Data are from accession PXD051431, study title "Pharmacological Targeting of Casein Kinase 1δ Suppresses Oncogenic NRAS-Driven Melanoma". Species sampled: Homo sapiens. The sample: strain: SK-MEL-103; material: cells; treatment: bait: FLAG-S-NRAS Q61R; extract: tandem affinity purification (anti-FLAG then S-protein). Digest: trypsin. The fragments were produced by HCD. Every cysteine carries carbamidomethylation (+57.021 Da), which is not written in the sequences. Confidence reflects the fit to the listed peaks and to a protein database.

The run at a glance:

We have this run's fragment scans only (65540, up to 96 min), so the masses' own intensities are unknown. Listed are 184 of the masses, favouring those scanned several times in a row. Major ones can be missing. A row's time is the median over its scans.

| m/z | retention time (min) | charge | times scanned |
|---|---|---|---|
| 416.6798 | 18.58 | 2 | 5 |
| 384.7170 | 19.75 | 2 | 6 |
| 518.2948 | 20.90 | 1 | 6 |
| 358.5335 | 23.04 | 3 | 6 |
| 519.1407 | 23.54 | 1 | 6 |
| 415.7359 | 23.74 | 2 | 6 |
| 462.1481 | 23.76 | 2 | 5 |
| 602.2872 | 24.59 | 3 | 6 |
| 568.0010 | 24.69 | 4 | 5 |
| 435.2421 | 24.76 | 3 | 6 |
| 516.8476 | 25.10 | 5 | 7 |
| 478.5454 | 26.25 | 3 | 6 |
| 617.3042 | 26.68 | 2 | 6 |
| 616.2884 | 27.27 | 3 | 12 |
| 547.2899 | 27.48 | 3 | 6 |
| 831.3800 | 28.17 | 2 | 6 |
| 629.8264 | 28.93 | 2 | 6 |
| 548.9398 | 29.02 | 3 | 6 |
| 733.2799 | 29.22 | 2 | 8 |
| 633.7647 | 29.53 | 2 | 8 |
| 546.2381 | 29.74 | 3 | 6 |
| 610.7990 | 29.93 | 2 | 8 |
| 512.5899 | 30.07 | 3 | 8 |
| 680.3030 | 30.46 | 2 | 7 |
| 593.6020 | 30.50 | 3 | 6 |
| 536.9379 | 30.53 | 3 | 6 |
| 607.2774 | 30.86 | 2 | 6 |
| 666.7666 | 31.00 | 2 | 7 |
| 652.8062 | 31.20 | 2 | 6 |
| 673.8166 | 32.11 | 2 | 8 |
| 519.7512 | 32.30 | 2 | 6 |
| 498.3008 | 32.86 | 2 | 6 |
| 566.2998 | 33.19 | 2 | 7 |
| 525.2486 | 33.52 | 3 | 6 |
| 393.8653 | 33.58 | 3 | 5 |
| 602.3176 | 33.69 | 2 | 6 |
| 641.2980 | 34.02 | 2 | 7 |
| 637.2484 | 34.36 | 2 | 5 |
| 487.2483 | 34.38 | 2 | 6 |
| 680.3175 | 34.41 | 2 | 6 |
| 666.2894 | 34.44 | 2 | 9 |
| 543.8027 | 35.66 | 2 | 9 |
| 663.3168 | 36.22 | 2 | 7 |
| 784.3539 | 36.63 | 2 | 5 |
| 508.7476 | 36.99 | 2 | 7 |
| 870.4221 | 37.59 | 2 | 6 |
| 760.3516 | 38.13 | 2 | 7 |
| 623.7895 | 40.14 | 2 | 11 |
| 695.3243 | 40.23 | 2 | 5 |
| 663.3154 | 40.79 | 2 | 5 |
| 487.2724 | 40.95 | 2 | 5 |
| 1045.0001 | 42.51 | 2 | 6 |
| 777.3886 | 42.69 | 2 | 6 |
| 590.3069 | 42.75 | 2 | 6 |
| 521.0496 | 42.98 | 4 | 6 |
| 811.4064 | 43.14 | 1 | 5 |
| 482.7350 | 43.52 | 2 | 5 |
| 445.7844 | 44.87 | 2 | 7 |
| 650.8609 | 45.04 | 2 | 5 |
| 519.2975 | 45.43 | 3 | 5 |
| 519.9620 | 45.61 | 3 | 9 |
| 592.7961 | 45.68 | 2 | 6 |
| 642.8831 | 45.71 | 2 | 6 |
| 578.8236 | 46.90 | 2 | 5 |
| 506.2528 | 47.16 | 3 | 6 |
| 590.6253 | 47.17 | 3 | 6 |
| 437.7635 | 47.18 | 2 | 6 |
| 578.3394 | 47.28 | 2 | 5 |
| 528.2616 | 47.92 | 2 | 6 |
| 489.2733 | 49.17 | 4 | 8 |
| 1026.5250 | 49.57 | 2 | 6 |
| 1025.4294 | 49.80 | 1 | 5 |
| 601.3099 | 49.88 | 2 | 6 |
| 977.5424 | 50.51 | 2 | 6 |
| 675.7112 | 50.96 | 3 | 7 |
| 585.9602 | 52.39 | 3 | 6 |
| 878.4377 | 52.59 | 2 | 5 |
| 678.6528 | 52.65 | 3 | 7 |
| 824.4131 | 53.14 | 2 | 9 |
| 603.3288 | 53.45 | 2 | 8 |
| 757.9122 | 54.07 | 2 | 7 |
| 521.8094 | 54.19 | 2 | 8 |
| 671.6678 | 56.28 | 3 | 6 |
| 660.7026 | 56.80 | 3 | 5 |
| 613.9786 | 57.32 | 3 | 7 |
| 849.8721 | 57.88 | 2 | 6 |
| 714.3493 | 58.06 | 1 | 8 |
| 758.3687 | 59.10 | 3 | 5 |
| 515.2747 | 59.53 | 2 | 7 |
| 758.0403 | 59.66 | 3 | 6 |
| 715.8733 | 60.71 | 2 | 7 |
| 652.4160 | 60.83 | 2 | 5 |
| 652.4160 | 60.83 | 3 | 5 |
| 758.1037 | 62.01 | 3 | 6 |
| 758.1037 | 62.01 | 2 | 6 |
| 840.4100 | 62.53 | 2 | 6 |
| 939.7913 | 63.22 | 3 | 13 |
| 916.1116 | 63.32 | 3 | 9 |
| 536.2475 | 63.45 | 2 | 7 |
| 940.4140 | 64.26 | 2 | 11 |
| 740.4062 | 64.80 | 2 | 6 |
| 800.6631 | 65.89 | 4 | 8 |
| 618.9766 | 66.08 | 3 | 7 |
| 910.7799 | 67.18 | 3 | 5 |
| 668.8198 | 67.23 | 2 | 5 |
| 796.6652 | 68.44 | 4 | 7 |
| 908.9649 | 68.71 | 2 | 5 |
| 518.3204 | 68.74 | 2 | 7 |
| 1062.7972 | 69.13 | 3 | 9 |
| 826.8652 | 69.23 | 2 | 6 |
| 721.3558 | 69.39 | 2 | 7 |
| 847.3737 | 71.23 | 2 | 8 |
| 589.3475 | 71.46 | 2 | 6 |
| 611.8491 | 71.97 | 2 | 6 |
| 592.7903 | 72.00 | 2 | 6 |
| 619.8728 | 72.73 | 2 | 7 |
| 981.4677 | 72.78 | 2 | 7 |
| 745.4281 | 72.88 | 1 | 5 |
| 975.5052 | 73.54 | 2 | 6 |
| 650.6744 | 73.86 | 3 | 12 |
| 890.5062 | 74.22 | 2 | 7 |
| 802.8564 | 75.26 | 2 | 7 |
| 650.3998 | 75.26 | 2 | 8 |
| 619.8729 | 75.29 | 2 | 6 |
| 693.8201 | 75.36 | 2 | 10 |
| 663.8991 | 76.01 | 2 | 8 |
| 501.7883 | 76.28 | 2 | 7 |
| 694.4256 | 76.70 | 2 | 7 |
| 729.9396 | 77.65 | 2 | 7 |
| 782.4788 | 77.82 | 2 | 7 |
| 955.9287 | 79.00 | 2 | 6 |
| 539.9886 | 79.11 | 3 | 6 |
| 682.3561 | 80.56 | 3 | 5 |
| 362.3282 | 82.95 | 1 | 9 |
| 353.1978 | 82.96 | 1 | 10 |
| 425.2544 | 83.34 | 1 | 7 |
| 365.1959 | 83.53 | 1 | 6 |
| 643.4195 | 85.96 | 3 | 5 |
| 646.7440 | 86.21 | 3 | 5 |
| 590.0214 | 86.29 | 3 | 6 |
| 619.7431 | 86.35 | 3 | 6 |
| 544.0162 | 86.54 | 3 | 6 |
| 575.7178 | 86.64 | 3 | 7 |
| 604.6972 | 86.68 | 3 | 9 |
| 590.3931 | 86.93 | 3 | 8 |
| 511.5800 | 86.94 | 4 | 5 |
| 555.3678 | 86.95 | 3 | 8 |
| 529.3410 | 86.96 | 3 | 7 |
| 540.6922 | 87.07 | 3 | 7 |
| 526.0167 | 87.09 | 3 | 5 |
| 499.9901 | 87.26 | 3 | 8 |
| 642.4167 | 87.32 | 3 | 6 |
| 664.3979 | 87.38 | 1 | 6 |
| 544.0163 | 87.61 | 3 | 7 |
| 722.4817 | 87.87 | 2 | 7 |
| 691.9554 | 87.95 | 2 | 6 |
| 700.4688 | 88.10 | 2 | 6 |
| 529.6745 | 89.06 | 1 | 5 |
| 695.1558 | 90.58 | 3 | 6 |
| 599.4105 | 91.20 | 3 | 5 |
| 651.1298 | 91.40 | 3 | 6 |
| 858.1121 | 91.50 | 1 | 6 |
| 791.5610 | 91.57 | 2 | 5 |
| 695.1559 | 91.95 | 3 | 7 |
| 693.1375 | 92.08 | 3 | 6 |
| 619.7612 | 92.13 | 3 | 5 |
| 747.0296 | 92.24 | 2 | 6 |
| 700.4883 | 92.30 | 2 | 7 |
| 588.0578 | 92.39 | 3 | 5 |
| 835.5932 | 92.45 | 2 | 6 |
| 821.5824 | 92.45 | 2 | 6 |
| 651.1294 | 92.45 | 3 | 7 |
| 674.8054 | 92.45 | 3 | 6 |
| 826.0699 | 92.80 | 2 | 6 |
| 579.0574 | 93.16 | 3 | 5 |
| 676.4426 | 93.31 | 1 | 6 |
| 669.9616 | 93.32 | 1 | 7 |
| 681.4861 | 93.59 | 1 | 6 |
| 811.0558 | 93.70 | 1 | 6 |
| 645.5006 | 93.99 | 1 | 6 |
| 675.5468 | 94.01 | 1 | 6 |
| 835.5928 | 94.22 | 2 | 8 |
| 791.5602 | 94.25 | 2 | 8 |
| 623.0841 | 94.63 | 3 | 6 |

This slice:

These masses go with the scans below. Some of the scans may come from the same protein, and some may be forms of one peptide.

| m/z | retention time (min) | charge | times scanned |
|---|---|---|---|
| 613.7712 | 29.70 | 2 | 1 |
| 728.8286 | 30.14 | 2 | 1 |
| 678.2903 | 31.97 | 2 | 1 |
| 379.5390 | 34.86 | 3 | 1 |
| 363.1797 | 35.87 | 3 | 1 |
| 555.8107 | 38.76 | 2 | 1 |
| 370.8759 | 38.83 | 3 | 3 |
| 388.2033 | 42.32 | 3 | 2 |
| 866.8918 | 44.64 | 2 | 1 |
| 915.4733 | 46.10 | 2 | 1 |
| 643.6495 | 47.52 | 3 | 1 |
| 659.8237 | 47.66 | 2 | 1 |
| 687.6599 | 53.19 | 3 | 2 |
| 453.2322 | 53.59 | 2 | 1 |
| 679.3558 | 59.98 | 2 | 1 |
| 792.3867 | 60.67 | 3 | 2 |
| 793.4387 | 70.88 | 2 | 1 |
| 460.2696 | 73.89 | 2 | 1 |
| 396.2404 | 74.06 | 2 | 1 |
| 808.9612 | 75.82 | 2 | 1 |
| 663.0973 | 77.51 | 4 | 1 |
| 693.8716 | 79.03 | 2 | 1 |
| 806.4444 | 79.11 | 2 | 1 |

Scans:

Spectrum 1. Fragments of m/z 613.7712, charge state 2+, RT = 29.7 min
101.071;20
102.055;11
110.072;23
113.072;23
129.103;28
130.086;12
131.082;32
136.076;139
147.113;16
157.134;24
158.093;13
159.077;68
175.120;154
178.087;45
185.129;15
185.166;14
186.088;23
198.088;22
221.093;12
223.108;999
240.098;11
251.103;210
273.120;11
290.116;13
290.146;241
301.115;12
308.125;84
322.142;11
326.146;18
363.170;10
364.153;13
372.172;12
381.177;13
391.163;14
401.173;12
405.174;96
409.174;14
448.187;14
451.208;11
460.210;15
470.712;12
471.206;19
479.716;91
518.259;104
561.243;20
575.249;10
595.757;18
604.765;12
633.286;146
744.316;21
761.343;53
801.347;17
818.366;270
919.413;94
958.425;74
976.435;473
Marked peaks: y(1) +R (175.120), y(2) +D (290.146), y(3) +D (405.174), y(4) +I (518.259), y(5) +D (633.286), y(6) +Q (761.343), y(6)++ (381.177), y(7) +G (818.366), y(8) +T (919.413), y(8)++ (460.210), y(9) +G (976.435), b(2) +SY (251.103), b(3) +G (308.125), b(4) +T (409.174), y(1)-NH3 (158.093), y(2)-NH3 (273.120), y(6)-NH3 (744.316), y(6)-H2O++ (372.172), y(7)-NH3 (801.347), y(7)-NH3++ (401.173), y(8)-H2O++ (451.208), y(9)-H2O (958.425), y(9)-H2O++ (479.716), y(10)-H2O++ (561.243), b(3)-H2O (290.116), b(4)-H2O (391.163), b(5)-H2O (448.187), a(2) (223.108), precursor-H2O++ (604.765), internal GT-CO (131.082), internal GT (159.077), internal GQ (186.088), internal YG (221.093), internal GQD (301.115), internal YGT (322.142), immonium Q (101.071), immonium Y (136.076)
Sequence: SYGTGQDIDDR
Est. probability: 0.99

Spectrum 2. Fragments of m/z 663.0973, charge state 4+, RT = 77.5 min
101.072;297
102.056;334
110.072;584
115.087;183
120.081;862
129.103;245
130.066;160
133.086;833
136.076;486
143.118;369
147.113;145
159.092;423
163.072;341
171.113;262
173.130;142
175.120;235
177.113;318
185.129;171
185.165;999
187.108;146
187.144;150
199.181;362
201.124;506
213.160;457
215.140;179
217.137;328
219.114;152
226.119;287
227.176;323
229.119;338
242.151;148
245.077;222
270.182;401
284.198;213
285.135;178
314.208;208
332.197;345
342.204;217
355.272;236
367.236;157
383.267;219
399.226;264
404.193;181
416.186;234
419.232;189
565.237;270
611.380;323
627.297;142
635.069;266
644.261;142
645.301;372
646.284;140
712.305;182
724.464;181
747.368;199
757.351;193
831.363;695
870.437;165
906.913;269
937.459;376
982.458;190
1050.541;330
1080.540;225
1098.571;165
Marked peaks: y(3) +HFT (404.193), y(7) (831.363), y(7)++ (416.186), y(15)++ (906.913), b(2) +LV (213.160), b(3) +G (270.182), b(4) +I (383.267), b(6) +LD (611.380), b(7) +I (724.464), y(1)-H2O (102.056), a(2) (185.165), a(4) (355.272), internal GIL (284.198), internal ILD (342.204), internal GILD (399.226), internal PSDQH (565.237), internal PSDQHF (712.305), immonium Q (101.072), immonium H (110.072), immonium F (120.081)
Sequence: LVGILDILDEENRLPQPSDQHFT
Est. probability: 0.90

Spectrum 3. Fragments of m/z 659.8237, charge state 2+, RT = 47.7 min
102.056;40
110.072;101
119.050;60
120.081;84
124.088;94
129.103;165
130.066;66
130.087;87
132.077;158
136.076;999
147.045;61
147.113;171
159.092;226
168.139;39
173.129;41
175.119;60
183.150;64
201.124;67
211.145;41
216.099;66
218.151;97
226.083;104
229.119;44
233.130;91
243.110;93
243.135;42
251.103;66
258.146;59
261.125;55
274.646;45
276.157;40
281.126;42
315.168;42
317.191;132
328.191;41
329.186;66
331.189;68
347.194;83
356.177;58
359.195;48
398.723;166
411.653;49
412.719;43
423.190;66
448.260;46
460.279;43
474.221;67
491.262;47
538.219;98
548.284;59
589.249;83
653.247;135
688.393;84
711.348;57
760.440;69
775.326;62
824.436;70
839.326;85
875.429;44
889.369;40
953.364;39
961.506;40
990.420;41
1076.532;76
Marked peaks: y(1) +K (147.113), y(2) +A (218.151), y(3) +E (347.194), y(4) +I (460.279), y(6) +DL (688.393), y(8) +CI (961.506), y(9) +D (1076.532), b(2) +NQ (243.110), y(1)-H2O (129.103), y(1)-NH3 (130.087), y(2)-NH3 (201.124), y(3)-H2O (329.186), b(2)-NH3 (226.083), immonium E (102.056)
Sequence: NQDCIDLIEAK
Est. probability: 0.99

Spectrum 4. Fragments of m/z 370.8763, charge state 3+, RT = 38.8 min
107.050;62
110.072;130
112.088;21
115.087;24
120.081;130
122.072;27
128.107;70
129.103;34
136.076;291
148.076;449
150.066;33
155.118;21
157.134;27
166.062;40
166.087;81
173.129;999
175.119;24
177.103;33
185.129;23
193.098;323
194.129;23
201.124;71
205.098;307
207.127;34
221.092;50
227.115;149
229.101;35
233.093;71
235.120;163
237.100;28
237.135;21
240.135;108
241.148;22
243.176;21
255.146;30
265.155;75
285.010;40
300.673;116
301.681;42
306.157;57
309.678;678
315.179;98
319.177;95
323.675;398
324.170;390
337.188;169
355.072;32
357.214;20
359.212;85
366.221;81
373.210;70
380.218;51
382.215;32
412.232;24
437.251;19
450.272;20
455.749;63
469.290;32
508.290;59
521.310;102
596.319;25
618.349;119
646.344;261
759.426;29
Marked peaks: y(1) +F (166.087), y(2) +V (265.155), y(5) +PPH (596.319), y(8)++ +GTR (455.749), b(2) +SL (201.124), y(1)-H2O (148.076), b(3)-H2O (240.135), a(2) (173.129), internal GTR (315.179), internal GTRP (412.232), immonium H (110.072), immonium R-NH3 (112.088), immonium F (120.081)
Sequence: SLGTRPPHVF
Est. probability: 0.45

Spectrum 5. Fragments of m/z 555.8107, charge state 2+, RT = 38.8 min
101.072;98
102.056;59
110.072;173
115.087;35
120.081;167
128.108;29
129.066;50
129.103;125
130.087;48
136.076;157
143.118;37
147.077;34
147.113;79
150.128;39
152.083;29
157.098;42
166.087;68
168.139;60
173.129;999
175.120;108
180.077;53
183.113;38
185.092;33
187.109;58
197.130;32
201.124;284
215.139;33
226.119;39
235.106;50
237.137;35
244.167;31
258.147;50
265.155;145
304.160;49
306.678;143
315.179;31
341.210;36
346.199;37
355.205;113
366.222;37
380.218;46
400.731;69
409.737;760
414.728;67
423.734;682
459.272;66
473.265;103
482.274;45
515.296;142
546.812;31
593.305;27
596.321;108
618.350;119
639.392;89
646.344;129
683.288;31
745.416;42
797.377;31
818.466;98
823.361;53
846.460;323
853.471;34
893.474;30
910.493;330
Marked peaks: y(1) +F (166.087), y(2) +V (265.155), y(5) +PPH (596.321), y(7) +TR (853.471), y(8) +G (910.493), b(2) +SL (201.124), b(3) +G (258.147), b(5) +TR (515.296), b(6)++ +P (306.678), b(7)++ +P (355.205), b(8) +H (846.460), b(8)++ (423.734), b(9)++ +V (473.265), y(8)-NH3 (893.474), b(2)-H2O (183.113), b(7)-H2O++ (346.199), b(8)-H2O++ (414.728), a(2) (173.129), a(8) (818.466), internal HV (237.137), internal GTR (315.179), immonium H (110.072), immonium F (120.081)
Sequence: SLGTRPPHVF
Est. probability: 0.99

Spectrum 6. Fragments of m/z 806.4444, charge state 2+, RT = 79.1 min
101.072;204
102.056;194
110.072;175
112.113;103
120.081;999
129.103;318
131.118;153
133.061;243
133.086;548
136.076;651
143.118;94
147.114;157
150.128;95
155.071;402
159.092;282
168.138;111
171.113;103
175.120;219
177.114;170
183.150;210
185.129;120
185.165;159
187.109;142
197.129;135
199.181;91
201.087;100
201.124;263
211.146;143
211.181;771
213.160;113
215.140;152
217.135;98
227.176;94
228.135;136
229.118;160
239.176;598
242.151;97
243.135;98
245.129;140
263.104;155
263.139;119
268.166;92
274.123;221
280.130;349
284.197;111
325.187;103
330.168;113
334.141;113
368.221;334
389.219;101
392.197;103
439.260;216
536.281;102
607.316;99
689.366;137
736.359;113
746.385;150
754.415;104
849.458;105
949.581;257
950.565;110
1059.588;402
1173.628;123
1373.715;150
Marked peaks: y(1) +K (147.114), y(4) +GNA (389.219), y(5) +F (536.281), y(6) +A (607.316), y(7) +E (736.359), y(8) +L (849.458), y(10) +PL (1059.588), y(11) +N (1173.628), y(13) +EA (1373.715), b(2) +[+26.0157]-IV (239.176), b(3) +E (368.221), b(4) +A (439.260), y(1)-H2O (129.103), y(2)-NH3 (201.124), a(1) (112.113), a(2) (211.181), internal NPL (325.187), immonium E (102.056), immonium F (120.081)
Sequence: [+26.0157]-IVEANPLLEAFGNAK
Est. probability: 0.85

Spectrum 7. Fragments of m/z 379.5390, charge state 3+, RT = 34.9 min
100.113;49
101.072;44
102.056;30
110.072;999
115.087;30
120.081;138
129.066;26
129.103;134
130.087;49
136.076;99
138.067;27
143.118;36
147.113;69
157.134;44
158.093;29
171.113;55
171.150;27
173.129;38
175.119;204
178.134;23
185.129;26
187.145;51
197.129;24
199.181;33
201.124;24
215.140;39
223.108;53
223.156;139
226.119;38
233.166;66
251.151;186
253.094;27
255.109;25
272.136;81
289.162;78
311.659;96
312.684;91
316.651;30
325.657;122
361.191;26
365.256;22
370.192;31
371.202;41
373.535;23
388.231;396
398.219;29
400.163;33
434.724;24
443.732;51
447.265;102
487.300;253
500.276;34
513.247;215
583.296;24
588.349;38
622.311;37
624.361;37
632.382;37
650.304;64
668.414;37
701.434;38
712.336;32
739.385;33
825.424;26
Marked peaks: y(1) +R (175.119), y(2) +N (289.162), y(3) +V (388.231), y(4) +V (487.300), y(5) +H (624.361), y(5)++ (312.684), y(6) +D (739.385), y(7)++ +F (443.732), y(8)++ +L (500.276), b(2) +HL (251.151), b(3) +F (398.219), b(4) +D (513.247), b(5) +H (650.304), b(5)++ (325.657), y(1)-NH3 (158.093), y(2)-NH3 (272.136), y(3)-NH3 (371.202), y(6)-H2O++ (361.191), y(7)-H2O++ (434.724), b(5)-H2O++ (316.651), a(2) (223.156), a(5) (622.311), precursor-H2O+++ (373.535), internal DH (253.094), internal FDH (400.163), immonium H (110.072), immonium F (120.081)
Sequence: HLFDHVVNR
Est. probability: 0.99

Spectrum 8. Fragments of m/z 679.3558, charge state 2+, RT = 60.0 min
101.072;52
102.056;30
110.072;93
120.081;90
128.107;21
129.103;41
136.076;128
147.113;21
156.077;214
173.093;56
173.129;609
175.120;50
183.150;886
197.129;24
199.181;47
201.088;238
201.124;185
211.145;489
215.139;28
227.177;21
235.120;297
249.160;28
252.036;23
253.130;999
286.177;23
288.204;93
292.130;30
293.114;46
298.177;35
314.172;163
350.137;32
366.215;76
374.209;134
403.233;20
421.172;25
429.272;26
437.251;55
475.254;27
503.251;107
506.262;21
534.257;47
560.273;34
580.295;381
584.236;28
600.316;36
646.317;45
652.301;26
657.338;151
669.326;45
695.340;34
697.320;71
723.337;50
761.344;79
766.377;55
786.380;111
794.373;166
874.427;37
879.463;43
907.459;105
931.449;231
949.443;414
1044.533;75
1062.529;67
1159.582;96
Marked peaks: y(1) +R (175.120), y(2) +L (288.204), y(3) +D (403.233), y(5) +QD (646.317), y(6) +D (761.344), y(7) +L (874.427), y(8) +G (931.449), y(9) +L (1044.533), b(2) +AE (201.088), b(3) +L (314.172), a(2) (173.093), a(3) (286.177), immonium Q (101.072), immonium E (102.056)
Sequence: AELLGLDQDDLR
Est. probability: 0.90

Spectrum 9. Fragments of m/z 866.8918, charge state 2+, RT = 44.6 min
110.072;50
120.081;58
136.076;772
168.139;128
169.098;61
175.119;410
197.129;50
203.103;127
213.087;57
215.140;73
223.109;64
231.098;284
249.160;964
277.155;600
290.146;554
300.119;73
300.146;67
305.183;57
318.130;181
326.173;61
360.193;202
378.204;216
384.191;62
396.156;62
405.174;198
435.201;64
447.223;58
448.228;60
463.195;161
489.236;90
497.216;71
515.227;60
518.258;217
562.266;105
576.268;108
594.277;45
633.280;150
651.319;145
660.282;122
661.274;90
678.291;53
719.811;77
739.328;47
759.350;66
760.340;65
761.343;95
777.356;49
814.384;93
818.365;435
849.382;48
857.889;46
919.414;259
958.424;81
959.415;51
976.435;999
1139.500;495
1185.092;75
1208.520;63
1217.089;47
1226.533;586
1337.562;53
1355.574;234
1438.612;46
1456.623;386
Relative to scan 1, the neutral mass is about 506.24 Da heavier. Shared peaks include scan 1's y(2), y(3), y(4), y(5), y(6), y(7), y(8) and y(9).
Marked peaks: y(1) +R (175.119), y(2) +D (290.146), y(3) +D (405.174), y(4) +I (518.258), y(5) +D (633.280), y(6) +Q (761.343), y(7) +G (818.365), y(8) +T (919.414), y(9) +G (976.435), y(10) +Y (1139.500), y(11) +S (1226.533), y(12) +E (1355.574), y(12)++ (678.291), y(13) +T (1456.623), b(2) +YL (277.155), b(3) +T (378.204), b(5) +ES (594.277), y(9)-H2O (958.424), y(9)-NH3 (959.415), y(11)-H2O (1208.520), y(12)-H2O (1337.562), y(13)-H2O (1438.612), y(13)-H2O++ (719.811), b(3)-H2O (360.193), b(4)-H2O (489.236), b(5)-H2O (576.268), b(6)-H2O (739.328), a(2) (249.160), precursor-H2O++ (857.889), internal LT-H2O (197.129), internal TE-CO (203.103), internal TE-H2O (213.087), internal LT (215.140), internal TE (231.098), internal TES-H2O (300.119), internal TES (318.130), immonium Y (136.076)
Sequence: YLTESYGTGQDIDDR
Est. probability: 0.99

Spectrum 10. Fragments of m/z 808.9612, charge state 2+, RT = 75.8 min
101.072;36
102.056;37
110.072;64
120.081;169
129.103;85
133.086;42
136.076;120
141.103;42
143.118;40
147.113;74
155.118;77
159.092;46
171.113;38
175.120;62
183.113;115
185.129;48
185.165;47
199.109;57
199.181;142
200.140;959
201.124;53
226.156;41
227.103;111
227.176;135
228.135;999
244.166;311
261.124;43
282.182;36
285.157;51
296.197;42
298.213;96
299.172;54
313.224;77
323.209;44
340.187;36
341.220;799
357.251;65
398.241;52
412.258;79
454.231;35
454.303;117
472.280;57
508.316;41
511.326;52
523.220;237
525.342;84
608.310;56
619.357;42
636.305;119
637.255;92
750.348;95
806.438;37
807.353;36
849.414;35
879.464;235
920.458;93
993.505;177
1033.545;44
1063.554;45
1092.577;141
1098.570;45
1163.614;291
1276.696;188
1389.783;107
Marked peaks: y(1) +K (147.113), y(2) +P (244.166), y(3) +I (357.251), y(4) +D (472.280), y(7) +PYF (879.464), y(8) +N (993.505), y(9) +V (1092.577), y(10) +A (1163.614), y(11) +I (1276.696), y(12) +L (1389.783), b(2) +NI (228.135), b(3) +L (341.220), b(4) +I (454.303), b(5) +A (525.342), y(1)-H2O (129.103), y(2)-H2O (226.156), b(3)-H2O (323.209), b(5)-NH3 (508.316), a(2) (200.140), a(3) (313.224), internal AV-CO (143.118), internal AV (171.113), internal IA (185.129), internal IL-CO (199.181), internal IL (227.176), internal PY (261.124), internal AVN (285.157), internal LIA (298.213), internal IAVN (398.241), internal PYFD (523.220), internal PYFDI (636.305), immonium F (120.081), immonium Y (136.076)
Sequence: NILIAVNPYFDIPK
Est. probability: 0.99

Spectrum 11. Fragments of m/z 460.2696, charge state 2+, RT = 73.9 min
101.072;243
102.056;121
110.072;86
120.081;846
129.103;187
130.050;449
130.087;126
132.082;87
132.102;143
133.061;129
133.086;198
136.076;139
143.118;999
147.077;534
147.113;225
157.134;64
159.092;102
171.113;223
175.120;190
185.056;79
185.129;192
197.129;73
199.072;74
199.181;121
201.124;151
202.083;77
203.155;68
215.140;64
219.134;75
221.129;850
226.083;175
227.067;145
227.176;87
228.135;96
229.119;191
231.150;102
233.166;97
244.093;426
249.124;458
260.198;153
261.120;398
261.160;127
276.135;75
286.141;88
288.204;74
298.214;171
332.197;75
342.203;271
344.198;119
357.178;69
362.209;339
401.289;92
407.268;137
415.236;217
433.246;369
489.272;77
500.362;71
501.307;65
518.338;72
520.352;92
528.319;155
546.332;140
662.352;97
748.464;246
Marked peaks: y(1) +Q (147.077), y(2) +N (261.120), b(2) +TF (249.124), b(3) +L (362.209), b(4) +A (433.246), b(5) +L (546.332), y(1)-NH3 (130.050), y(2)-NH3 (244.093), y(3)-NH3 (357.178), b(3)-H2O (344.198), b(4)-H2O (415.236), b(5)-H2O (528.319), a(2) (221.129), a(5) (518.338), internal LA-CO (157.134), internal LA (185.129), internal LI-CO (199.181), internal LI (227.176), internal IN (228.135), internal FL-CO (233.166), internal FL (261.160), internal LAL (298.214), internal FLA (332.197), immonium Q (101.072), immonium F (120.081)
Sequence: TFLALINQ
Est. probability: 0.99

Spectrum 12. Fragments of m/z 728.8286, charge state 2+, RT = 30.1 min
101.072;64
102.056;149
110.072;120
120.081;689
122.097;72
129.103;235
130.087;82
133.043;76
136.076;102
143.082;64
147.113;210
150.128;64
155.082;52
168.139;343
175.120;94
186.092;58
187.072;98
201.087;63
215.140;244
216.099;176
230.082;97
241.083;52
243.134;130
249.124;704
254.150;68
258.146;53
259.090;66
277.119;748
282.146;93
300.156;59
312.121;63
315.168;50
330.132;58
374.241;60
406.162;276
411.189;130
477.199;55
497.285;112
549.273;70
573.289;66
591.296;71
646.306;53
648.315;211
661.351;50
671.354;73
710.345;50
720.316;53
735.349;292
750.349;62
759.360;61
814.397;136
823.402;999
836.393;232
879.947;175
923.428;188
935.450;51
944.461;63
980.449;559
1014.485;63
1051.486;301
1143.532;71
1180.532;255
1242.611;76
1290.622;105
Marked peaks: y(1) +K (147.113), y(3) +NL (374.241), y(5) +GC (591.296), y(6) +G (648.315), y(7) +S (735.349), y(8) +T (836.393), y(9) +S (923.428), y(10) +G (980.449), y(11) +A (1051.486), y(12) +E (1180.532), b(2) +FE (277.119), b(3) +E (406.162), b(4) +A (477.199), y(1)-H2O (129.103), y(1)-NH3 (130.087), a(2) (249.124), precursor-NH3++ (720.316), internal EA (201.087), internal AGS (216.099), internal EEA-H2O (312.121), internal EEA (330.132), immonium E (102.056), immonium F (120.081), immonium C(cam) (133.043)
Sequence: FEEAGSTSGGCNLK
Est. probability: 0.99

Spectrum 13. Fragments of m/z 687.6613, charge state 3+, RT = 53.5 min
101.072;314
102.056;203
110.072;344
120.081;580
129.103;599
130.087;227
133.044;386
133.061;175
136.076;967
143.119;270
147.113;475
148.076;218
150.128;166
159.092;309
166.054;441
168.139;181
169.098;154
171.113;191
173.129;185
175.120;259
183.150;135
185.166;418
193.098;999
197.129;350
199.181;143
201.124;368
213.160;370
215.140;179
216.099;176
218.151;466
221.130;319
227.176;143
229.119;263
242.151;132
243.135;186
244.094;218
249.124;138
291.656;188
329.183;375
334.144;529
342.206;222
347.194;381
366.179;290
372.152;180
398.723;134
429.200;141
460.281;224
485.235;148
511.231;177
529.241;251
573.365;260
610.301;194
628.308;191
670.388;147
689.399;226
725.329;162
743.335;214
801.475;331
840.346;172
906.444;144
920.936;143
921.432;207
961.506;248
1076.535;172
Relative to scan 3, the neutral mass is about 742.33 Da heavier. Recurring here: that scan's y(1), y(2), y(3), y(4), y(8) and y(9).
Marked peaks: y(1) +K (147.113), y(2) +A (218.151), y(3) +E (347.194), y(4) +I (460.281), y(5) +L (573.365), y(7) +ID (801.475), y(8) +C (961.506), y(9) +D (1076.535), b(2) +EV (229.119), b(3) +H (366.179), b(4) +Y (529.241), b(5) +V (628.308), b(6) +D (743.335), b(7)++ +N (429.200), y(1)-H2O (129.103), y(1)-NH3 (130.087), y(3)-H2O (329.183), b(4)-H2O (511.231), b(5)-H2O (610.301), b(6)-H2O (725.329), a(1) (102.056), a(2) (201.124), internal LI-CO (199.181), internal IE-CO (215.140), internal QD-CO (216.099), internal LI (227.176), internal IE (243.135), internal QD (244.094), internal IDL (342.206), immonium Q (101.072), immonium H (110.072), immonium C(cam) (133.044), immonium Y (136.076)
Sequence: EVHYVDNQDCIDLIEAK
Est. probability: 0.99

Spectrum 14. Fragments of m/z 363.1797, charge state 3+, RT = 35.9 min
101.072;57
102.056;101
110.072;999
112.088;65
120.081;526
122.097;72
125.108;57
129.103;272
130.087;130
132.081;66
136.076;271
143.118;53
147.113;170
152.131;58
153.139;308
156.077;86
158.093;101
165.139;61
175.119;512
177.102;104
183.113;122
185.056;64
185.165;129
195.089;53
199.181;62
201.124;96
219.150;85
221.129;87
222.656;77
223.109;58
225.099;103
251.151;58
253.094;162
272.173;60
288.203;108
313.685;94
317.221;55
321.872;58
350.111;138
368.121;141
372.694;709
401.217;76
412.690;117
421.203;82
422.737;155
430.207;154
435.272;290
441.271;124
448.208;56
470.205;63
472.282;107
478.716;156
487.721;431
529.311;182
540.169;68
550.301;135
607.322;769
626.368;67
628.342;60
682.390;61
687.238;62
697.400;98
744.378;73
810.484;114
Marked peaks: y(1) +R (175.119), y(2) +I (288.203), y(3) +F (435.272), y(4) +D (550.301), y(5) +G (607.322), y(6) +H (744.378), y(6)++ (372.694), y(7)++ +D (430.207), y(8)++ +D (487.721), y(1)-NH3 (158.093), y(7)-H2O++ (421.203), y(8)-H2O++ (478.716), a(2) (201.124), internal HG (195.089), internal DH-CO (225.099), internal DH (253.094), internal DDH (368.121), immonium H (110.072), immonium R-NH3 (112.088), immonium F (120.081)
Sequence: LDDHGDFIR
Est. probability: 0.99

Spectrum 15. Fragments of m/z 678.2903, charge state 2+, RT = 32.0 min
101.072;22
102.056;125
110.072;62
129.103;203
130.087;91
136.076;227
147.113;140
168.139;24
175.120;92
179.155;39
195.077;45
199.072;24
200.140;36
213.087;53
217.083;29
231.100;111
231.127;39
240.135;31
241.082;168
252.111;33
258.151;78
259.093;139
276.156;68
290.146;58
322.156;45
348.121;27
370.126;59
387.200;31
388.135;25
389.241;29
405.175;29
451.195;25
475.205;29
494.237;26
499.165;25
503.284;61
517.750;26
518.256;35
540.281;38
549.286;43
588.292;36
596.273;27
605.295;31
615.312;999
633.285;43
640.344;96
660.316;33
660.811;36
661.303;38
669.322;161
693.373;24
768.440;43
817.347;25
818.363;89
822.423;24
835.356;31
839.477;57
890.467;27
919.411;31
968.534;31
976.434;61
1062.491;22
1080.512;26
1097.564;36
Compared with scan 1, the neutral mass is about 129.04 Da heavier. The peaks in common include scan 1's y(1), y(2), y(3), y(4), y(5), y(7), y(8) and y(9).
Marked peaks: y(1) +R (175.120), y(2) +D (290.146), y(3) +D (405.175), y(4) +I (518.256), y(5) +D (633.285), y(7) +GQ (818.363), y(8) +T (919.411), y(9) +G (976.434), b(2) +ES (217.083), b(2)-H2O (199.072), a(1) (102.056), immonium Q (101.072), immonium Y (136.076)
Sequence: ESYGTGQDIDDR
Est. probability: 0.98

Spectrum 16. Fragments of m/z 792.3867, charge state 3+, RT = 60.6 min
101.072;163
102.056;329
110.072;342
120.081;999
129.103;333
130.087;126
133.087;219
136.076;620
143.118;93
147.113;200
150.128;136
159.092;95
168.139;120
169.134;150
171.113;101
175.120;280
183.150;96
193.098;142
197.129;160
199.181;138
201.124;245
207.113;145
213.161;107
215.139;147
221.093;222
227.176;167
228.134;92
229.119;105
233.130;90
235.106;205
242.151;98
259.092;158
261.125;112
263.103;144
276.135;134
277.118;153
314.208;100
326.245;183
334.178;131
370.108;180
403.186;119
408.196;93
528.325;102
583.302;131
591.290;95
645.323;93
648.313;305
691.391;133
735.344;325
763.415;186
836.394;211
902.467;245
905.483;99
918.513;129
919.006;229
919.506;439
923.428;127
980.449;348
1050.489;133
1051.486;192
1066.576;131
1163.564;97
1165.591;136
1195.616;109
Relative to scan 12, the neutral mass is about 918.50 Da heavier. The peaks in common include that scan's y(1), y(5), y(6), y(7), y(8), y(9), y(10) and y(11). Moved by the same mass: that scan's b(2) to 1195.616 (b(11) here).
Marked peaks: y(1) +K (147.113), y(5) (591.290), y(6) +G (648.313), y(7) +S (735.344), y(8) +T (836.394), y(9) +S (923.428), y(10) +G (980.449), y(11) +A (1051.486), b(7) (691.391), b(9) +ID (919.506), b(10) +F (1066.576), b(11) +E (1195.616), y(1)-NH3 (130.087), b(9)-NH3 (902.467), a(2) (129.103), immonium E (102.056), immonium H (110.072), immonium F (120.081)
Sequence: GVLHLGNIDFEEAGSTSGGCNLK
Est. probability: 0.99

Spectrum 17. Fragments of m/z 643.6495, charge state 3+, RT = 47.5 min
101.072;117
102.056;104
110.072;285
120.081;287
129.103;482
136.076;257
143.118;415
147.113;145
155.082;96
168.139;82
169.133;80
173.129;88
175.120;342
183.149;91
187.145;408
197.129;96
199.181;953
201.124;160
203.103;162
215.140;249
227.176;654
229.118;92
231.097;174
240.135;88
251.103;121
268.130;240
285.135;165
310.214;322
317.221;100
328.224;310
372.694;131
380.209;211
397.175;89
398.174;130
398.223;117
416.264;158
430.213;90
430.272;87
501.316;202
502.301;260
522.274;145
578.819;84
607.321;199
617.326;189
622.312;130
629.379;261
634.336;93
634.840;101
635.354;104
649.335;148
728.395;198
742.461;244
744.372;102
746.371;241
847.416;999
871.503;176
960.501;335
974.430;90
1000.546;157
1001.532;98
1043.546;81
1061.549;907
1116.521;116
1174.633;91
Marked peaks: y(1) +R (175.120), y(5) (607.321), y(6) +H (744.372), y(6)++ (372.694), y(7)++ +D (430.213), y(8) +D (974.430), y(11)++ +PLL (649.335), b(2) +[+26.0157]-AG (155.082), precursor-CH4SO+++ (622.312), immonium H (110.072), immonium F (120.081)
Sequence: [+26.0157]-AGSM[+15.9949]KDPLLDDHGDFIR
Est. probability: 0.35

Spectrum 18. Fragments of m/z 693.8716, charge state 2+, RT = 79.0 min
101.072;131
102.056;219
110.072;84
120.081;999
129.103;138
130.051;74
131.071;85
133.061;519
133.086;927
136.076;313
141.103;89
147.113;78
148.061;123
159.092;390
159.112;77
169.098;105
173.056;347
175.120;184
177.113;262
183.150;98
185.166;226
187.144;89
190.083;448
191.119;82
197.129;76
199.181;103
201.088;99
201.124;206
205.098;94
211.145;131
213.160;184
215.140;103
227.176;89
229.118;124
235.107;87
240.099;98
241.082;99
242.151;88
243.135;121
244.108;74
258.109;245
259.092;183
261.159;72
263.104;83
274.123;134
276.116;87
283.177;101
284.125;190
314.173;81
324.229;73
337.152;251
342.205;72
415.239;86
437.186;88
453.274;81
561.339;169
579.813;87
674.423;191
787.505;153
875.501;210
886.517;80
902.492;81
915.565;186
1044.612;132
Marked peaks: y(1) +N (133.061), y(2) +G (190.083), y(3) +F (337.152), b(2) +IV (213.160), b(3) +E (342.205), y(2)-NH3 (173.056), a(2) (185.166), internal LEA (314.173), internal PLL (324.229), internal PLLE (453.274), immonium E (102.056), immonium F (120.081)
Sequence: IVEANPLLEAFGN
Est. probability: 0.60

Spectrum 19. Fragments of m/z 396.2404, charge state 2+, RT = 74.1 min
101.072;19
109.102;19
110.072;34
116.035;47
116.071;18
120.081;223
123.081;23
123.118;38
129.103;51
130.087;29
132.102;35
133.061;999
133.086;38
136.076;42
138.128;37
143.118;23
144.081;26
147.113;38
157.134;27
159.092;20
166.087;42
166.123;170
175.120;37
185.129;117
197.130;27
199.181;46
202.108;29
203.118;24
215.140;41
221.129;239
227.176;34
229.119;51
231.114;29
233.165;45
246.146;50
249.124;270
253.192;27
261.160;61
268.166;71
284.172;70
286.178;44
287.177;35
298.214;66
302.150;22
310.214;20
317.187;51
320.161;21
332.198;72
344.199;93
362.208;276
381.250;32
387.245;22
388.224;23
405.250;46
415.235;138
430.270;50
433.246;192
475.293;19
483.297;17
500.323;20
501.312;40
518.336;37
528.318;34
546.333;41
Against scan 11, the neutral mass is about 128.06 Da lighter. Shared peaks include scan 11's b(2), b(3), b(4) and b(5). Moved by the same mass: scan 11's y(2) to 133.061 (y(1) here).
Marked peaks: y(1) +N (133.061), y(2) +I (246.146), y(4) +AL (430.270), b(2) +TF (249.124), b(3) +L (362.208), b(4) +A (433.246), b(5) +L (546.333), y(1)-NH3 (116.035), y(2)-NH3 (229.119), b(2)-H2O (231.114), b(3)-H2O (344.199), b(4)-H2O (415.235), b(5)-H2O (528.318), a(2) (221.129), a(4) (405.250), a(5) (518.336), internal LA-CO (157.134), internal LA (185.129), internal LI-CO (199.181), internal LI (227.176), internal FL-CO (233.165), internal FL (261.160), internal LAL (298.214), internal FLA (332.198), immonium F (120.081)
Sequence: TFLALIN
Est. probability: 0.95

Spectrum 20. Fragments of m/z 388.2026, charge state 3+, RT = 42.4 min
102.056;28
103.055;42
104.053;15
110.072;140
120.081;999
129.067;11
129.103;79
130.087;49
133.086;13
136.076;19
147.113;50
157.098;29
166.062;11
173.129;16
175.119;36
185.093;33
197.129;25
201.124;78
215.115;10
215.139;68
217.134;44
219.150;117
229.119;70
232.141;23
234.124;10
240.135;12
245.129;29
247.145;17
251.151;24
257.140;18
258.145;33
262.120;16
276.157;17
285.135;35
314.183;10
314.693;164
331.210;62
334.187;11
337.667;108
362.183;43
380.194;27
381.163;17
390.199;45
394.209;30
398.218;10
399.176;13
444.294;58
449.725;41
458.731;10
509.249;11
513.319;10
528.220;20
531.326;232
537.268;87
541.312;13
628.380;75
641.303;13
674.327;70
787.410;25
Marked peaks: y(1) +K (147.113), y(2) +E (276.157), y(3) +N (390.199), y(4) +F (537.268), y(5) +H (674.327), y(5)++ (337.667), y(6) +I (787.410), y(6)++ (394.209), y(7)++ +E (458.731), b(2) +FV (247.145), y(1)-H2O (129.103), y(1)-NH3 (130.087), y(2)-H2O (258.145), y(7)-H2O++ (449.725), a(2) (219.150), internal VE-CO (201.124), internal VE (229.119), internal FN-CO (234.124), internal IH (251.151), internal HF-CO (257.140), internal FN (262.120), internal HF (285.135), internal EIH-H2O (362.183), internal EIH (380.194), internal IHF (398.218), internal HFN (399.176), internal HFNE (528.220), immonium E (102.056), immonium H (110.072), immonium F (120.081)
Sequence: FVEIHFNEK
Est. probability: 0.99

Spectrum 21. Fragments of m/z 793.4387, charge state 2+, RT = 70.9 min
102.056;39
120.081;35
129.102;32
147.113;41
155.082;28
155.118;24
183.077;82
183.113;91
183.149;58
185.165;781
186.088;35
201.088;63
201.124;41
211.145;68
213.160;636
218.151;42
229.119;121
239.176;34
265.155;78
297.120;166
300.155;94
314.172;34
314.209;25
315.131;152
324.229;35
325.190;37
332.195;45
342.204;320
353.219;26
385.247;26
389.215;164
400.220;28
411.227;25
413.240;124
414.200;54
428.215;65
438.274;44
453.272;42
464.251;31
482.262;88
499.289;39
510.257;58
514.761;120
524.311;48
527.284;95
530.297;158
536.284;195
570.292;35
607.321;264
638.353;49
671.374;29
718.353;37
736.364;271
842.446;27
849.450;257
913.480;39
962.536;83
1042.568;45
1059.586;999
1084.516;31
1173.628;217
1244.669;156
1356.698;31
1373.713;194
Against scan 6, this peptide measures about 26.01 Da lighter. The peaks in common include that scan's y(4), y(5), y(6), y(7), y(8), y(10), y(11) and y(13). Moved by the same mass: that scan's b(2) to 213.160, b(3) to 342.204, b(4) to 413.240.
Marked peaks: y(1) +K (147.113), y(2) +A (218.151), y(3) +N (332.195), y(4) +G (389.215), y(5) +F (536.284), y(6) +A (607.321), y(7) +E (736.364), y(8) +L (849.450), y(9) +L (962.536), y(10) +P (1059.586), y(10)++ (530.297), y(11) +N (1173.628), y(12) +A (1244.669), y(13) +E (1373.713), b(2) +IV (213.160), b(3) +E (342.204), b(4) +A (413.240), b(5) +N (527.284), y(1)-H2O (129.102), y(2)-NH3 (201.124), y(7)-H2O (718.353), y(10)-NH3 (1042.568), b(5)-NH3 (510.257), a(2) (185.165), a(3) (314.209), a(4) (385.247), a(5) (499.289), internal EA-H2O (183.077), internal PL-CO (183.149), internal AN (186.088), internal EA (201.088), internal PL (211.145), internal VE (229.119), internal EAN-H2O (297.120), internal VEA (300.155), internal LEA (314.172), internal EAN (315.131), internal PLL (324.229), internal NPL (325.190), internal VEAN (414.200), internal NPLL (438.274), internal PLLE (453.272), internal PLLEA (524.311), internal PLLEAF (671.374), immonium E (102.056), immonium F (120.081)
Sequence: IVEANPLLEAFGNAK
Est. probability: 0.99

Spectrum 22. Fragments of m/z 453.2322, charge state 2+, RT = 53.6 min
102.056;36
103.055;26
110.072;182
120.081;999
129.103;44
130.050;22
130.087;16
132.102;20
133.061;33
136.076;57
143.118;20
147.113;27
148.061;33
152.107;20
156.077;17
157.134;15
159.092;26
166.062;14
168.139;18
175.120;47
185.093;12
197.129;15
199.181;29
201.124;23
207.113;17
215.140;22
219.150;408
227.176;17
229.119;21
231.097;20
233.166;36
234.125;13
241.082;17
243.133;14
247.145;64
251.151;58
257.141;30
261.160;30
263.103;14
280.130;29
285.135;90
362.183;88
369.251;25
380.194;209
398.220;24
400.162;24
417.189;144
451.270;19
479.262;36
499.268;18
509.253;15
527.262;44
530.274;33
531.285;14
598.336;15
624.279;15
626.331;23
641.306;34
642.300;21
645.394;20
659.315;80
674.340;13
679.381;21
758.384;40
Relative to scan 20, this peptide measures about 257.14 Da lighter. The peaks in common include scan 20's b(2). Shifted by that mass: that scan's y(3) to 133.061 (y(1) here), y(4) to 280.130 (y(2) here), y(5) to 417.189 (y(3) here), y(6) to 530.274 (y(4) here).
Marked peaks: y(1) +N (133.061), y(2) +F (280.130), y(3) +H (417.189), y(4) +I (530.274), y(5) +E (659.315), y(6) +V (758.384), b(2) +FV (247.145), b(5) +EIH (626.331), y(2)-NH3 (263.103), y(3)-NH3 (400.162), y(5)-H2O (641.306), a(2) (219.150), a(5) (598.336), internal VE-CO (201.124), internal EI-CO (215.140), internal VE (229.119), internal EI (243.133), internal IH (251.151), internal HF-CO (257.141), internal HF (285.135), internal EIH-H2O (362.183), internal EIH (380.194), internal IHF (398.220), internal VEIH (479.262), internal EIHF (527.262), immonium E (102.056), immonium H (110.072), immonium F (120.081)
Sequence: FVEIHFN
Est. probability: 0.99

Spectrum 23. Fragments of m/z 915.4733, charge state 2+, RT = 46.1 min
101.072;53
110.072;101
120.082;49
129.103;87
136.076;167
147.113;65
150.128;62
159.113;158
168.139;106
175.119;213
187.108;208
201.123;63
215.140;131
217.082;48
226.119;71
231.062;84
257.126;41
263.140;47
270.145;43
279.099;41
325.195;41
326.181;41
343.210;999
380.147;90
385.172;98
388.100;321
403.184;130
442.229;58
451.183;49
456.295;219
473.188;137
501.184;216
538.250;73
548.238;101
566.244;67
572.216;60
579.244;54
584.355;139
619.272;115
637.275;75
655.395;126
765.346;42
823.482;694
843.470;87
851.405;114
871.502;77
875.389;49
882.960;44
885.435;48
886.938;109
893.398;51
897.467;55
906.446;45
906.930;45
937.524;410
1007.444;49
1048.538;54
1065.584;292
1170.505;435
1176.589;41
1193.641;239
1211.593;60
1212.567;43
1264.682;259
Marked peaks: y(1) +R (175.119), y(3) +PA (343.210), y(4) +I (456.295), y(5) +Q (584.355), y(6) +A (655.395), y(8) +PA (823.482), y(9) +N (937.524), y(10) +Q (1065.584), y(11) +Q (1193.641), y(12) +A (1264.682), b(2) +SV (187.108), b(4) +TD (403.184), b(5) +Y (566.244), b(7) +AQ (765.346), b(8) +Q (893.398), b(9) +N (1007.444), y(3)-NH3 (326.181), b(3)-H2O (270.145), b(4)-H2O (385.172), b(5)-H2O (548.238), b(6)-H2O (619.272), b(8)-H2O (875.389), a(2) (159.113), a(5) (538.250), internal VT (201.123), internal TD (217.082), internal QQ (257.126), internal DY (279.099), internal TDY (380.147), internal TDYA (451.183), immonium Q (101.072), immonium Y (136.076)
Sequence: SVTDYAQQNPAAQIPAR
Est. probability: 0.90

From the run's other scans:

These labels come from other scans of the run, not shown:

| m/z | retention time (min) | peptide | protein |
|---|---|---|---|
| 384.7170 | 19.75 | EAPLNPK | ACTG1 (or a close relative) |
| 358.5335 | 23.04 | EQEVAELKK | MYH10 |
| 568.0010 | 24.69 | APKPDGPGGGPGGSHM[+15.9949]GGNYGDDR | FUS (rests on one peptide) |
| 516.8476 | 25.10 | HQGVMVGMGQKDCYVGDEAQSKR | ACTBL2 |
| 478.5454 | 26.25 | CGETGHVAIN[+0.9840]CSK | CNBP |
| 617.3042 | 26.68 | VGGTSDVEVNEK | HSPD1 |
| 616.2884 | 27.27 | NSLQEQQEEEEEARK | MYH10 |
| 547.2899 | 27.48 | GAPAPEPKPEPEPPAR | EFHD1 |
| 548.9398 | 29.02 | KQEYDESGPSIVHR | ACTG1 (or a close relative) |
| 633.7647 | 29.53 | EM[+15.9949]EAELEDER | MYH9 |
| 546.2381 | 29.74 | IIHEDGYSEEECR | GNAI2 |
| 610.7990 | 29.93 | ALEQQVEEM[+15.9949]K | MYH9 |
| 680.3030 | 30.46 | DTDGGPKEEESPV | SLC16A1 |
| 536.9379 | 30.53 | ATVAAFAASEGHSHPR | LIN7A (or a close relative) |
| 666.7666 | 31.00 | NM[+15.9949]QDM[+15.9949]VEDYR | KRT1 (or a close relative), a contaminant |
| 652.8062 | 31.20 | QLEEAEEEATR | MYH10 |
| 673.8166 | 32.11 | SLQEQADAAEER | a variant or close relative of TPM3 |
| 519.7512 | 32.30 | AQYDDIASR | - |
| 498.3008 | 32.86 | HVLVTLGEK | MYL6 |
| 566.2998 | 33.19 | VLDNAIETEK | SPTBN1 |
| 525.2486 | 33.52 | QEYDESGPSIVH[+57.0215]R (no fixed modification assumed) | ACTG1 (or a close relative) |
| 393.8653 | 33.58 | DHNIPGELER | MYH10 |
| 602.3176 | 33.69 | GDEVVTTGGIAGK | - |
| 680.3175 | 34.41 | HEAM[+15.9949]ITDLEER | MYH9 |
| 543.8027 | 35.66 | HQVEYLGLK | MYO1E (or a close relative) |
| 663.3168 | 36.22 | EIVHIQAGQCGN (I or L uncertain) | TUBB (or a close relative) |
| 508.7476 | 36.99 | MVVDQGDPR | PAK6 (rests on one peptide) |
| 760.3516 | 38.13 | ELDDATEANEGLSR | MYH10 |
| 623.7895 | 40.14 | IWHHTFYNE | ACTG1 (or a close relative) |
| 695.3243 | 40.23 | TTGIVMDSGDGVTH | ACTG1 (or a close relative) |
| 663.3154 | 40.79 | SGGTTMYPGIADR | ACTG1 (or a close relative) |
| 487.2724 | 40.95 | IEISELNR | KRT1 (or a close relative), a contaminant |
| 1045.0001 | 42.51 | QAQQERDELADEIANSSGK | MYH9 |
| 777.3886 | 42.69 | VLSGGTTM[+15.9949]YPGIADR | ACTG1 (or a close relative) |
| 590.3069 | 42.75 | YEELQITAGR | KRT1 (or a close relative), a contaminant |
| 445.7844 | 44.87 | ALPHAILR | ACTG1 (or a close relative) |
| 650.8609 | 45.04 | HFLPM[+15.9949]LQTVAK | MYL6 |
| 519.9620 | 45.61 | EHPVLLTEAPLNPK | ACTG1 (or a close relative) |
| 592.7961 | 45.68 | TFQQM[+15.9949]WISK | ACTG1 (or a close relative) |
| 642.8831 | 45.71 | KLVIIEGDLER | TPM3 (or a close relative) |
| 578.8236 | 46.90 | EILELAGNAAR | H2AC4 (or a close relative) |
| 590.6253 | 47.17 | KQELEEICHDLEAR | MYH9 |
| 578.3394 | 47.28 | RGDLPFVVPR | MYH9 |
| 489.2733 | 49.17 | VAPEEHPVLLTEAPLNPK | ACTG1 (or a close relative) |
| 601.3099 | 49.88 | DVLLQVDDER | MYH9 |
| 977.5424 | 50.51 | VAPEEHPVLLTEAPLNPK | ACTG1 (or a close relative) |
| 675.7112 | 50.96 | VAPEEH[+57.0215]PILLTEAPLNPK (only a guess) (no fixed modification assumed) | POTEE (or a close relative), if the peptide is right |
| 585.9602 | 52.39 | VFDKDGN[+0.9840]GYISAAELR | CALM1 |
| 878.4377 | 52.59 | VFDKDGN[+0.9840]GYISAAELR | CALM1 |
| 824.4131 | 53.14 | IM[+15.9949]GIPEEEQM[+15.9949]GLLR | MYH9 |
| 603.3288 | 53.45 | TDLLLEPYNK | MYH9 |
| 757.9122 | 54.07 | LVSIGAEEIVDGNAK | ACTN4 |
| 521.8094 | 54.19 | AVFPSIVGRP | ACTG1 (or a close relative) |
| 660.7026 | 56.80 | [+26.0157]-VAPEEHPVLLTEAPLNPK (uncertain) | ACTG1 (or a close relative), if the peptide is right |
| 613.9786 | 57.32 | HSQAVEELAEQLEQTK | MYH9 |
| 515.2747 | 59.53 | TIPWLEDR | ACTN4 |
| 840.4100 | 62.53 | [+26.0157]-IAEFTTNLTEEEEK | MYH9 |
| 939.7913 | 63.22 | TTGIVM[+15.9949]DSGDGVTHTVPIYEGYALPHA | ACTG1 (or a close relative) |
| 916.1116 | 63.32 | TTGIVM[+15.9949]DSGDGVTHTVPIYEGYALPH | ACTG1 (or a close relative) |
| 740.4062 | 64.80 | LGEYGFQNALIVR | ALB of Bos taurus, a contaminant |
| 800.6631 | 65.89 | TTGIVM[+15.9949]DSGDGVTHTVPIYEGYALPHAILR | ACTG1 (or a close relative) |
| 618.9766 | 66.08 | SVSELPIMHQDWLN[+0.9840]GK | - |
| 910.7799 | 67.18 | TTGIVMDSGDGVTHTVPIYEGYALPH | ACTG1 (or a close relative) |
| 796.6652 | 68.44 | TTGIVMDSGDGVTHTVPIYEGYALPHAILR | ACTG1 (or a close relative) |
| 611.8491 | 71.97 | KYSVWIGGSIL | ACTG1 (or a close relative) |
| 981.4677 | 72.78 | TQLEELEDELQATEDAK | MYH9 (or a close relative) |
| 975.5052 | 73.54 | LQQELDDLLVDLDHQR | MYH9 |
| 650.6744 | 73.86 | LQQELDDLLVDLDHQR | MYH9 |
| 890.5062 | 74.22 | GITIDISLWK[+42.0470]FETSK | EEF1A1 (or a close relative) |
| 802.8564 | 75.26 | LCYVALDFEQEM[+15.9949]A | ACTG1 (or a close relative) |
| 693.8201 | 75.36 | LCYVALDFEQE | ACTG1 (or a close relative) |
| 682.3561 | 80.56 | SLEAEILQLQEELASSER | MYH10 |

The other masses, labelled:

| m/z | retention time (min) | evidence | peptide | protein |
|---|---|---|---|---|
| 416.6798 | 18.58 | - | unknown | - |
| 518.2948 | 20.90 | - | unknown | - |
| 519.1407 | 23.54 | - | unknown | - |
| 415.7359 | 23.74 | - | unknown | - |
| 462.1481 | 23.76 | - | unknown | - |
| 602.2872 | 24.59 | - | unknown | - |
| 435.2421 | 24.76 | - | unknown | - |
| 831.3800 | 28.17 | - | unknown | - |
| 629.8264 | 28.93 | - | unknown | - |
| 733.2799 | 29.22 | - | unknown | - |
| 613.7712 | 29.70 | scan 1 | SYGTGQDIDDR | MYO6 |
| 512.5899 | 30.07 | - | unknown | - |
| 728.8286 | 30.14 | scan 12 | FEEAGSTSGGCNLK | MYO6 |
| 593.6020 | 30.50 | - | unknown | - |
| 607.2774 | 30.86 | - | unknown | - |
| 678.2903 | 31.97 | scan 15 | ESYGTGQDIDDR | MYO6 |
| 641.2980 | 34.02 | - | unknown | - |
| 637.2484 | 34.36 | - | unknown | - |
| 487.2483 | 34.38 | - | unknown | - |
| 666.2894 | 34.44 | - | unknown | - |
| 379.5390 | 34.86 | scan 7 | HLFDHVVNR | MYO6 |
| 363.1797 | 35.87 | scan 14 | LDDHGDFIR | MYO6 |
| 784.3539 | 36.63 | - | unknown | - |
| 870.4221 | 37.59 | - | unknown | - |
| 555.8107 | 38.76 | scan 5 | SLGTRPPHVF | MYO6 |
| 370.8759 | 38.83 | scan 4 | SLGTRPPHVF (only a guess) | MYO6, if the peptide is right |
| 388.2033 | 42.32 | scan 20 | FVEIHFNEK | MYO6 |
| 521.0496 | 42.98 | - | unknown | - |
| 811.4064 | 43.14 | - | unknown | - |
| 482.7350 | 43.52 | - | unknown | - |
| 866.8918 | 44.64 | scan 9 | YLTESYGTGQDIDDR | MYO6 |
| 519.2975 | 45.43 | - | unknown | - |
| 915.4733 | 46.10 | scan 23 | SVTDYAQQNPAAQIPAR | a variant or close relative of MYO6 |
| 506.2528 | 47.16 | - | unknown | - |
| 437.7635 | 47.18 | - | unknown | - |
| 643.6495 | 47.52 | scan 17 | [+26.0157]-AGSM[+15.9949]KDPLLDDHGDFIR (only a guess) | MYO6, if the peptide is right |
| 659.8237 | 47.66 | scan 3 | NQDCIDLIEAK | MYO6 |
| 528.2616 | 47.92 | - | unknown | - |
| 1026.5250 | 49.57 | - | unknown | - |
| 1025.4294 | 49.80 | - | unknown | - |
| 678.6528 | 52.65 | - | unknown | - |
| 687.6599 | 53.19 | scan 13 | EVHYVDNQDCIDLIEAK | MYO6 |
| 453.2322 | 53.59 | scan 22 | FVEIHFN | MYO6 |
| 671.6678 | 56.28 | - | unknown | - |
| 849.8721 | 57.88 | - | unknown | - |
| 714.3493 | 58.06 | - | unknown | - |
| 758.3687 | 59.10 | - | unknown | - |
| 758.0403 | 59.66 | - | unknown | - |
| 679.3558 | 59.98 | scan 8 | AELLGLDQDDLR | MYO6 |
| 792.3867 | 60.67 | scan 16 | GVLHLGNIDFEEAGSTSGGCNLK | MYO6 |
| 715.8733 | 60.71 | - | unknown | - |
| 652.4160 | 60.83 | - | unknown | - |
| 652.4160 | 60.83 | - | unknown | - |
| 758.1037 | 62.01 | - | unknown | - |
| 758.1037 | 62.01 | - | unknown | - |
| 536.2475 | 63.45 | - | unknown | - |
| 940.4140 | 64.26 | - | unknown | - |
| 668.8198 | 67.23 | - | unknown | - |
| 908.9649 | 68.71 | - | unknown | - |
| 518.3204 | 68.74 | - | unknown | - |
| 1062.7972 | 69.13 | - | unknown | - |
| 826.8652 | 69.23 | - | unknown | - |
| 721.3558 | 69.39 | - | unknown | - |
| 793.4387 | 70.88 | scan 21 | IVEANPLLEAFGNAK | MYO6 |
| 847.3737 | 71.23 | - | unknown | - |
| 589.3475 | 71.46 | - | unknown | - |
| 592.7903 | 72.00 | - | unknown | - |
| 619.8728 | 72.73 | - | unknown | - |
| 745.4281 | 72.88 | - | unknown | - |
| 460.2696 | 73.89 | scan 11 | TFLALINQ | MYO6 |
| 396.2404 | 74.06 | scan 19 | TFLALIN | MYO6 |
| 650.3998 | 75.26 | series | likely a PEG-type polymer or detergent, one of a series 44.026 Da apart in neutral mass | - |
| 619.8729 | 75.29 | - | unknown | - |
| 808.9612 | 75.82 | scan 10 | NILIAVNPYFDIPK | MYO6 |
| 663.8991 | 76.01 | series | likely a PEG-type polymer or detergent, one of a series 44.026 Da apart in neutral mass | - |
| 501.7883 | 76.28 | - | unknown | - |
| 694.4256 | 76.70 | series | likely a PEG-type polymer or detergent, one of a series 44.026 Da apart in neutral mass | - |
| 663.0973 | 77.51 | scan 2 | LVGILDILDEENRLPQPSDQHFT | MYO6 |
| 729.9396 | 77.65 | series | likely a PEG-type polymer or detergent, one of a series 44.026 Da apart in neutral mass | - |
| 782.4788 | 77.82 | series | likely a PEG-type polymer or detergent, one of a series 44.026 Da apart in neutral mass | - |
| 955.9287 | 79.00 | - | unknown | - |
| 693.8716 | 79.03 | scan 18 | IVEANPLLEAFGN (uncertain) | MYO6, if the peptide is right |
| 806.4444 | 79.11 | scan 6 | [+26.0157]-IVEANPLLEAFGNAK | MYO6 |
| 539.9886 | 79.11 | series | likely a PEG-type polymer or detergent, one of a series 44.026 Da apart in neutral mass | - |
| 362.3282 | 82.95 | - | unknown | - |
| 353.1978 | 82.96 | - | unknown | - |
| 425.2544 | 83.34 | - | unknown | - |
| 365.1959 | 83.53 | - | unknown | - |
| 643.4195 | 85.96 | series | likely a PEG-type polymer or detergent, one of a series 44.026 Da apart in neutral mass | - |
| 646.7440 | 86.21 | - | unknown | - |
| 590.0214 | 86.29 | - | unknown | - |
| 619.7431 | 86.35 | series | likely a PEG-type polymer or detergent, one of a series 44.026 Da apart in neutral mass | - |
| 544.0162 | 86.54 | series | likely a PEG-type polymer or detergent, one of a series 44.026 Da apart in neutral mass | - |
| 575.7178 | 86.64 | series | likely a PEG-type polymer or detergent, one of a series 44.026 Da apart in neutral mass | - |
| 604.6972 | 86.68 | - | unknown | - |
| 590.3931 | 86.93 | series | likely a PEG-type polymer or detergent, one of a series 44.026 Da apart in neutral mass | - |
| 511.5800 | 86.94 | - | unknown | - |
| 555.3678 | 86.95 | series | likely a PEG-type polymer or detergent, one of a series 44.026 Da apart in neutral mass | - |
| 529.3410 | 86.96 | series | likely a PEG-type polymer or detergent, one of a series 44.026 Da apart in neutral mass | - |
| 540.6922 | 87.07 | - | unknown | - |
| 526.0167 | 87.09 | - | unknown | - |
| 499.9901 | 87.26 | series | likely a PEG-type polymer or detergent, one of a series 44.026 Da apart in neutral mass | - |
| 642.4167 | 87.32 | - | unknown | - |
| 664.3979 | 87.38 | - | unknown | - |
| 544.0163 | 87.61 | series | likely a PEG-type polymer or detergent, one of a series 44.026 Da apart in neutral mass | - |
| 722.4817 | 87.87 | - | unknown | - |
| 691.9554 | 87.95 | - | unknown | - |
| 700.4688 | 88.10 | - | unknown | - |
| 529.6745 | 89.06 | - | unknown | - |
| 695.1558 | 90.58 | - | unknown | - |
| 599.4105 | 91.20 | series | likely a PEG-type polymer or detergent, one of a series 44.026 Da apart in neutral mass | - |
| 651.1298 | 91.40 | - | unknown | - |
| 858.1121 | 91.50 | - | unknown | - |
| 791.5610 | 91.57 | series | likely a PEG-type polymer or detergent, one of a series 44.026 Da apart in neutral mass | - |
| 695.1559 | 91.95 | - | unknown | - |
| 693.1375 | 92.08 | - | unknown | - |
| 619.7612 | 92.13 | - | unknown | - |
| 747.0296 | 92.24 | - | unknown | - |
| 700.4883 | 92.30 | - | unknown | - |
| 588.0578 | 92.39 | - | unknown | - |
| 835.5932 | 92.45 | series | likely a PEG-type polymer or detergent, one of a series 44.026 Da apart in neutral mass | - |
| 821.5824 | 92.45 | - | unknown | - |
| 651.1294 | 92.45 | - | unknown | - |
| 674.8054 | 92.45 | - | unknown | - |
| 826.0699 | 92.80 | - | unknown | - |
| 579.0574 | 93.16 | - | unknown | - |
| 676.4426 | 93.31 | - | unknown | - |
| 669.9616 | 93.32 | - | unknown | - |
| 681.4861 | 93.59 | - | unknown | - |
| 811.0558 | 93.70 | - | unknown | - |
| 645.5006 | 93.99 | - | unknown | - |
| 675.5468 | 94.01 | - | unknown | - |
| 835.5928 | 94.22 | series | likely a PEG-type polymer or detergent, one of a series 44.026 Da apart in neutral mass | - |
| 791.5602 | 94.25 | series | likely a PEG-type polymer or detergent, one of a series 44.026 Da apart in neutral mass | - |
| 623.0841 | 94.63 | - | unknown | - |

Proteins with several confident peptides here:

- Scans 1, 2, 3, 5, 6, 7, 8, 9, 10, 11, 12, 13, 14, 15, 16, 19, 20, 21, 22 and 23: 19 peptides of Unconventional myosin-VI (MYO6, Q9UM54) or of its close relatives. Scans 4, 17 and 18 may belong here too.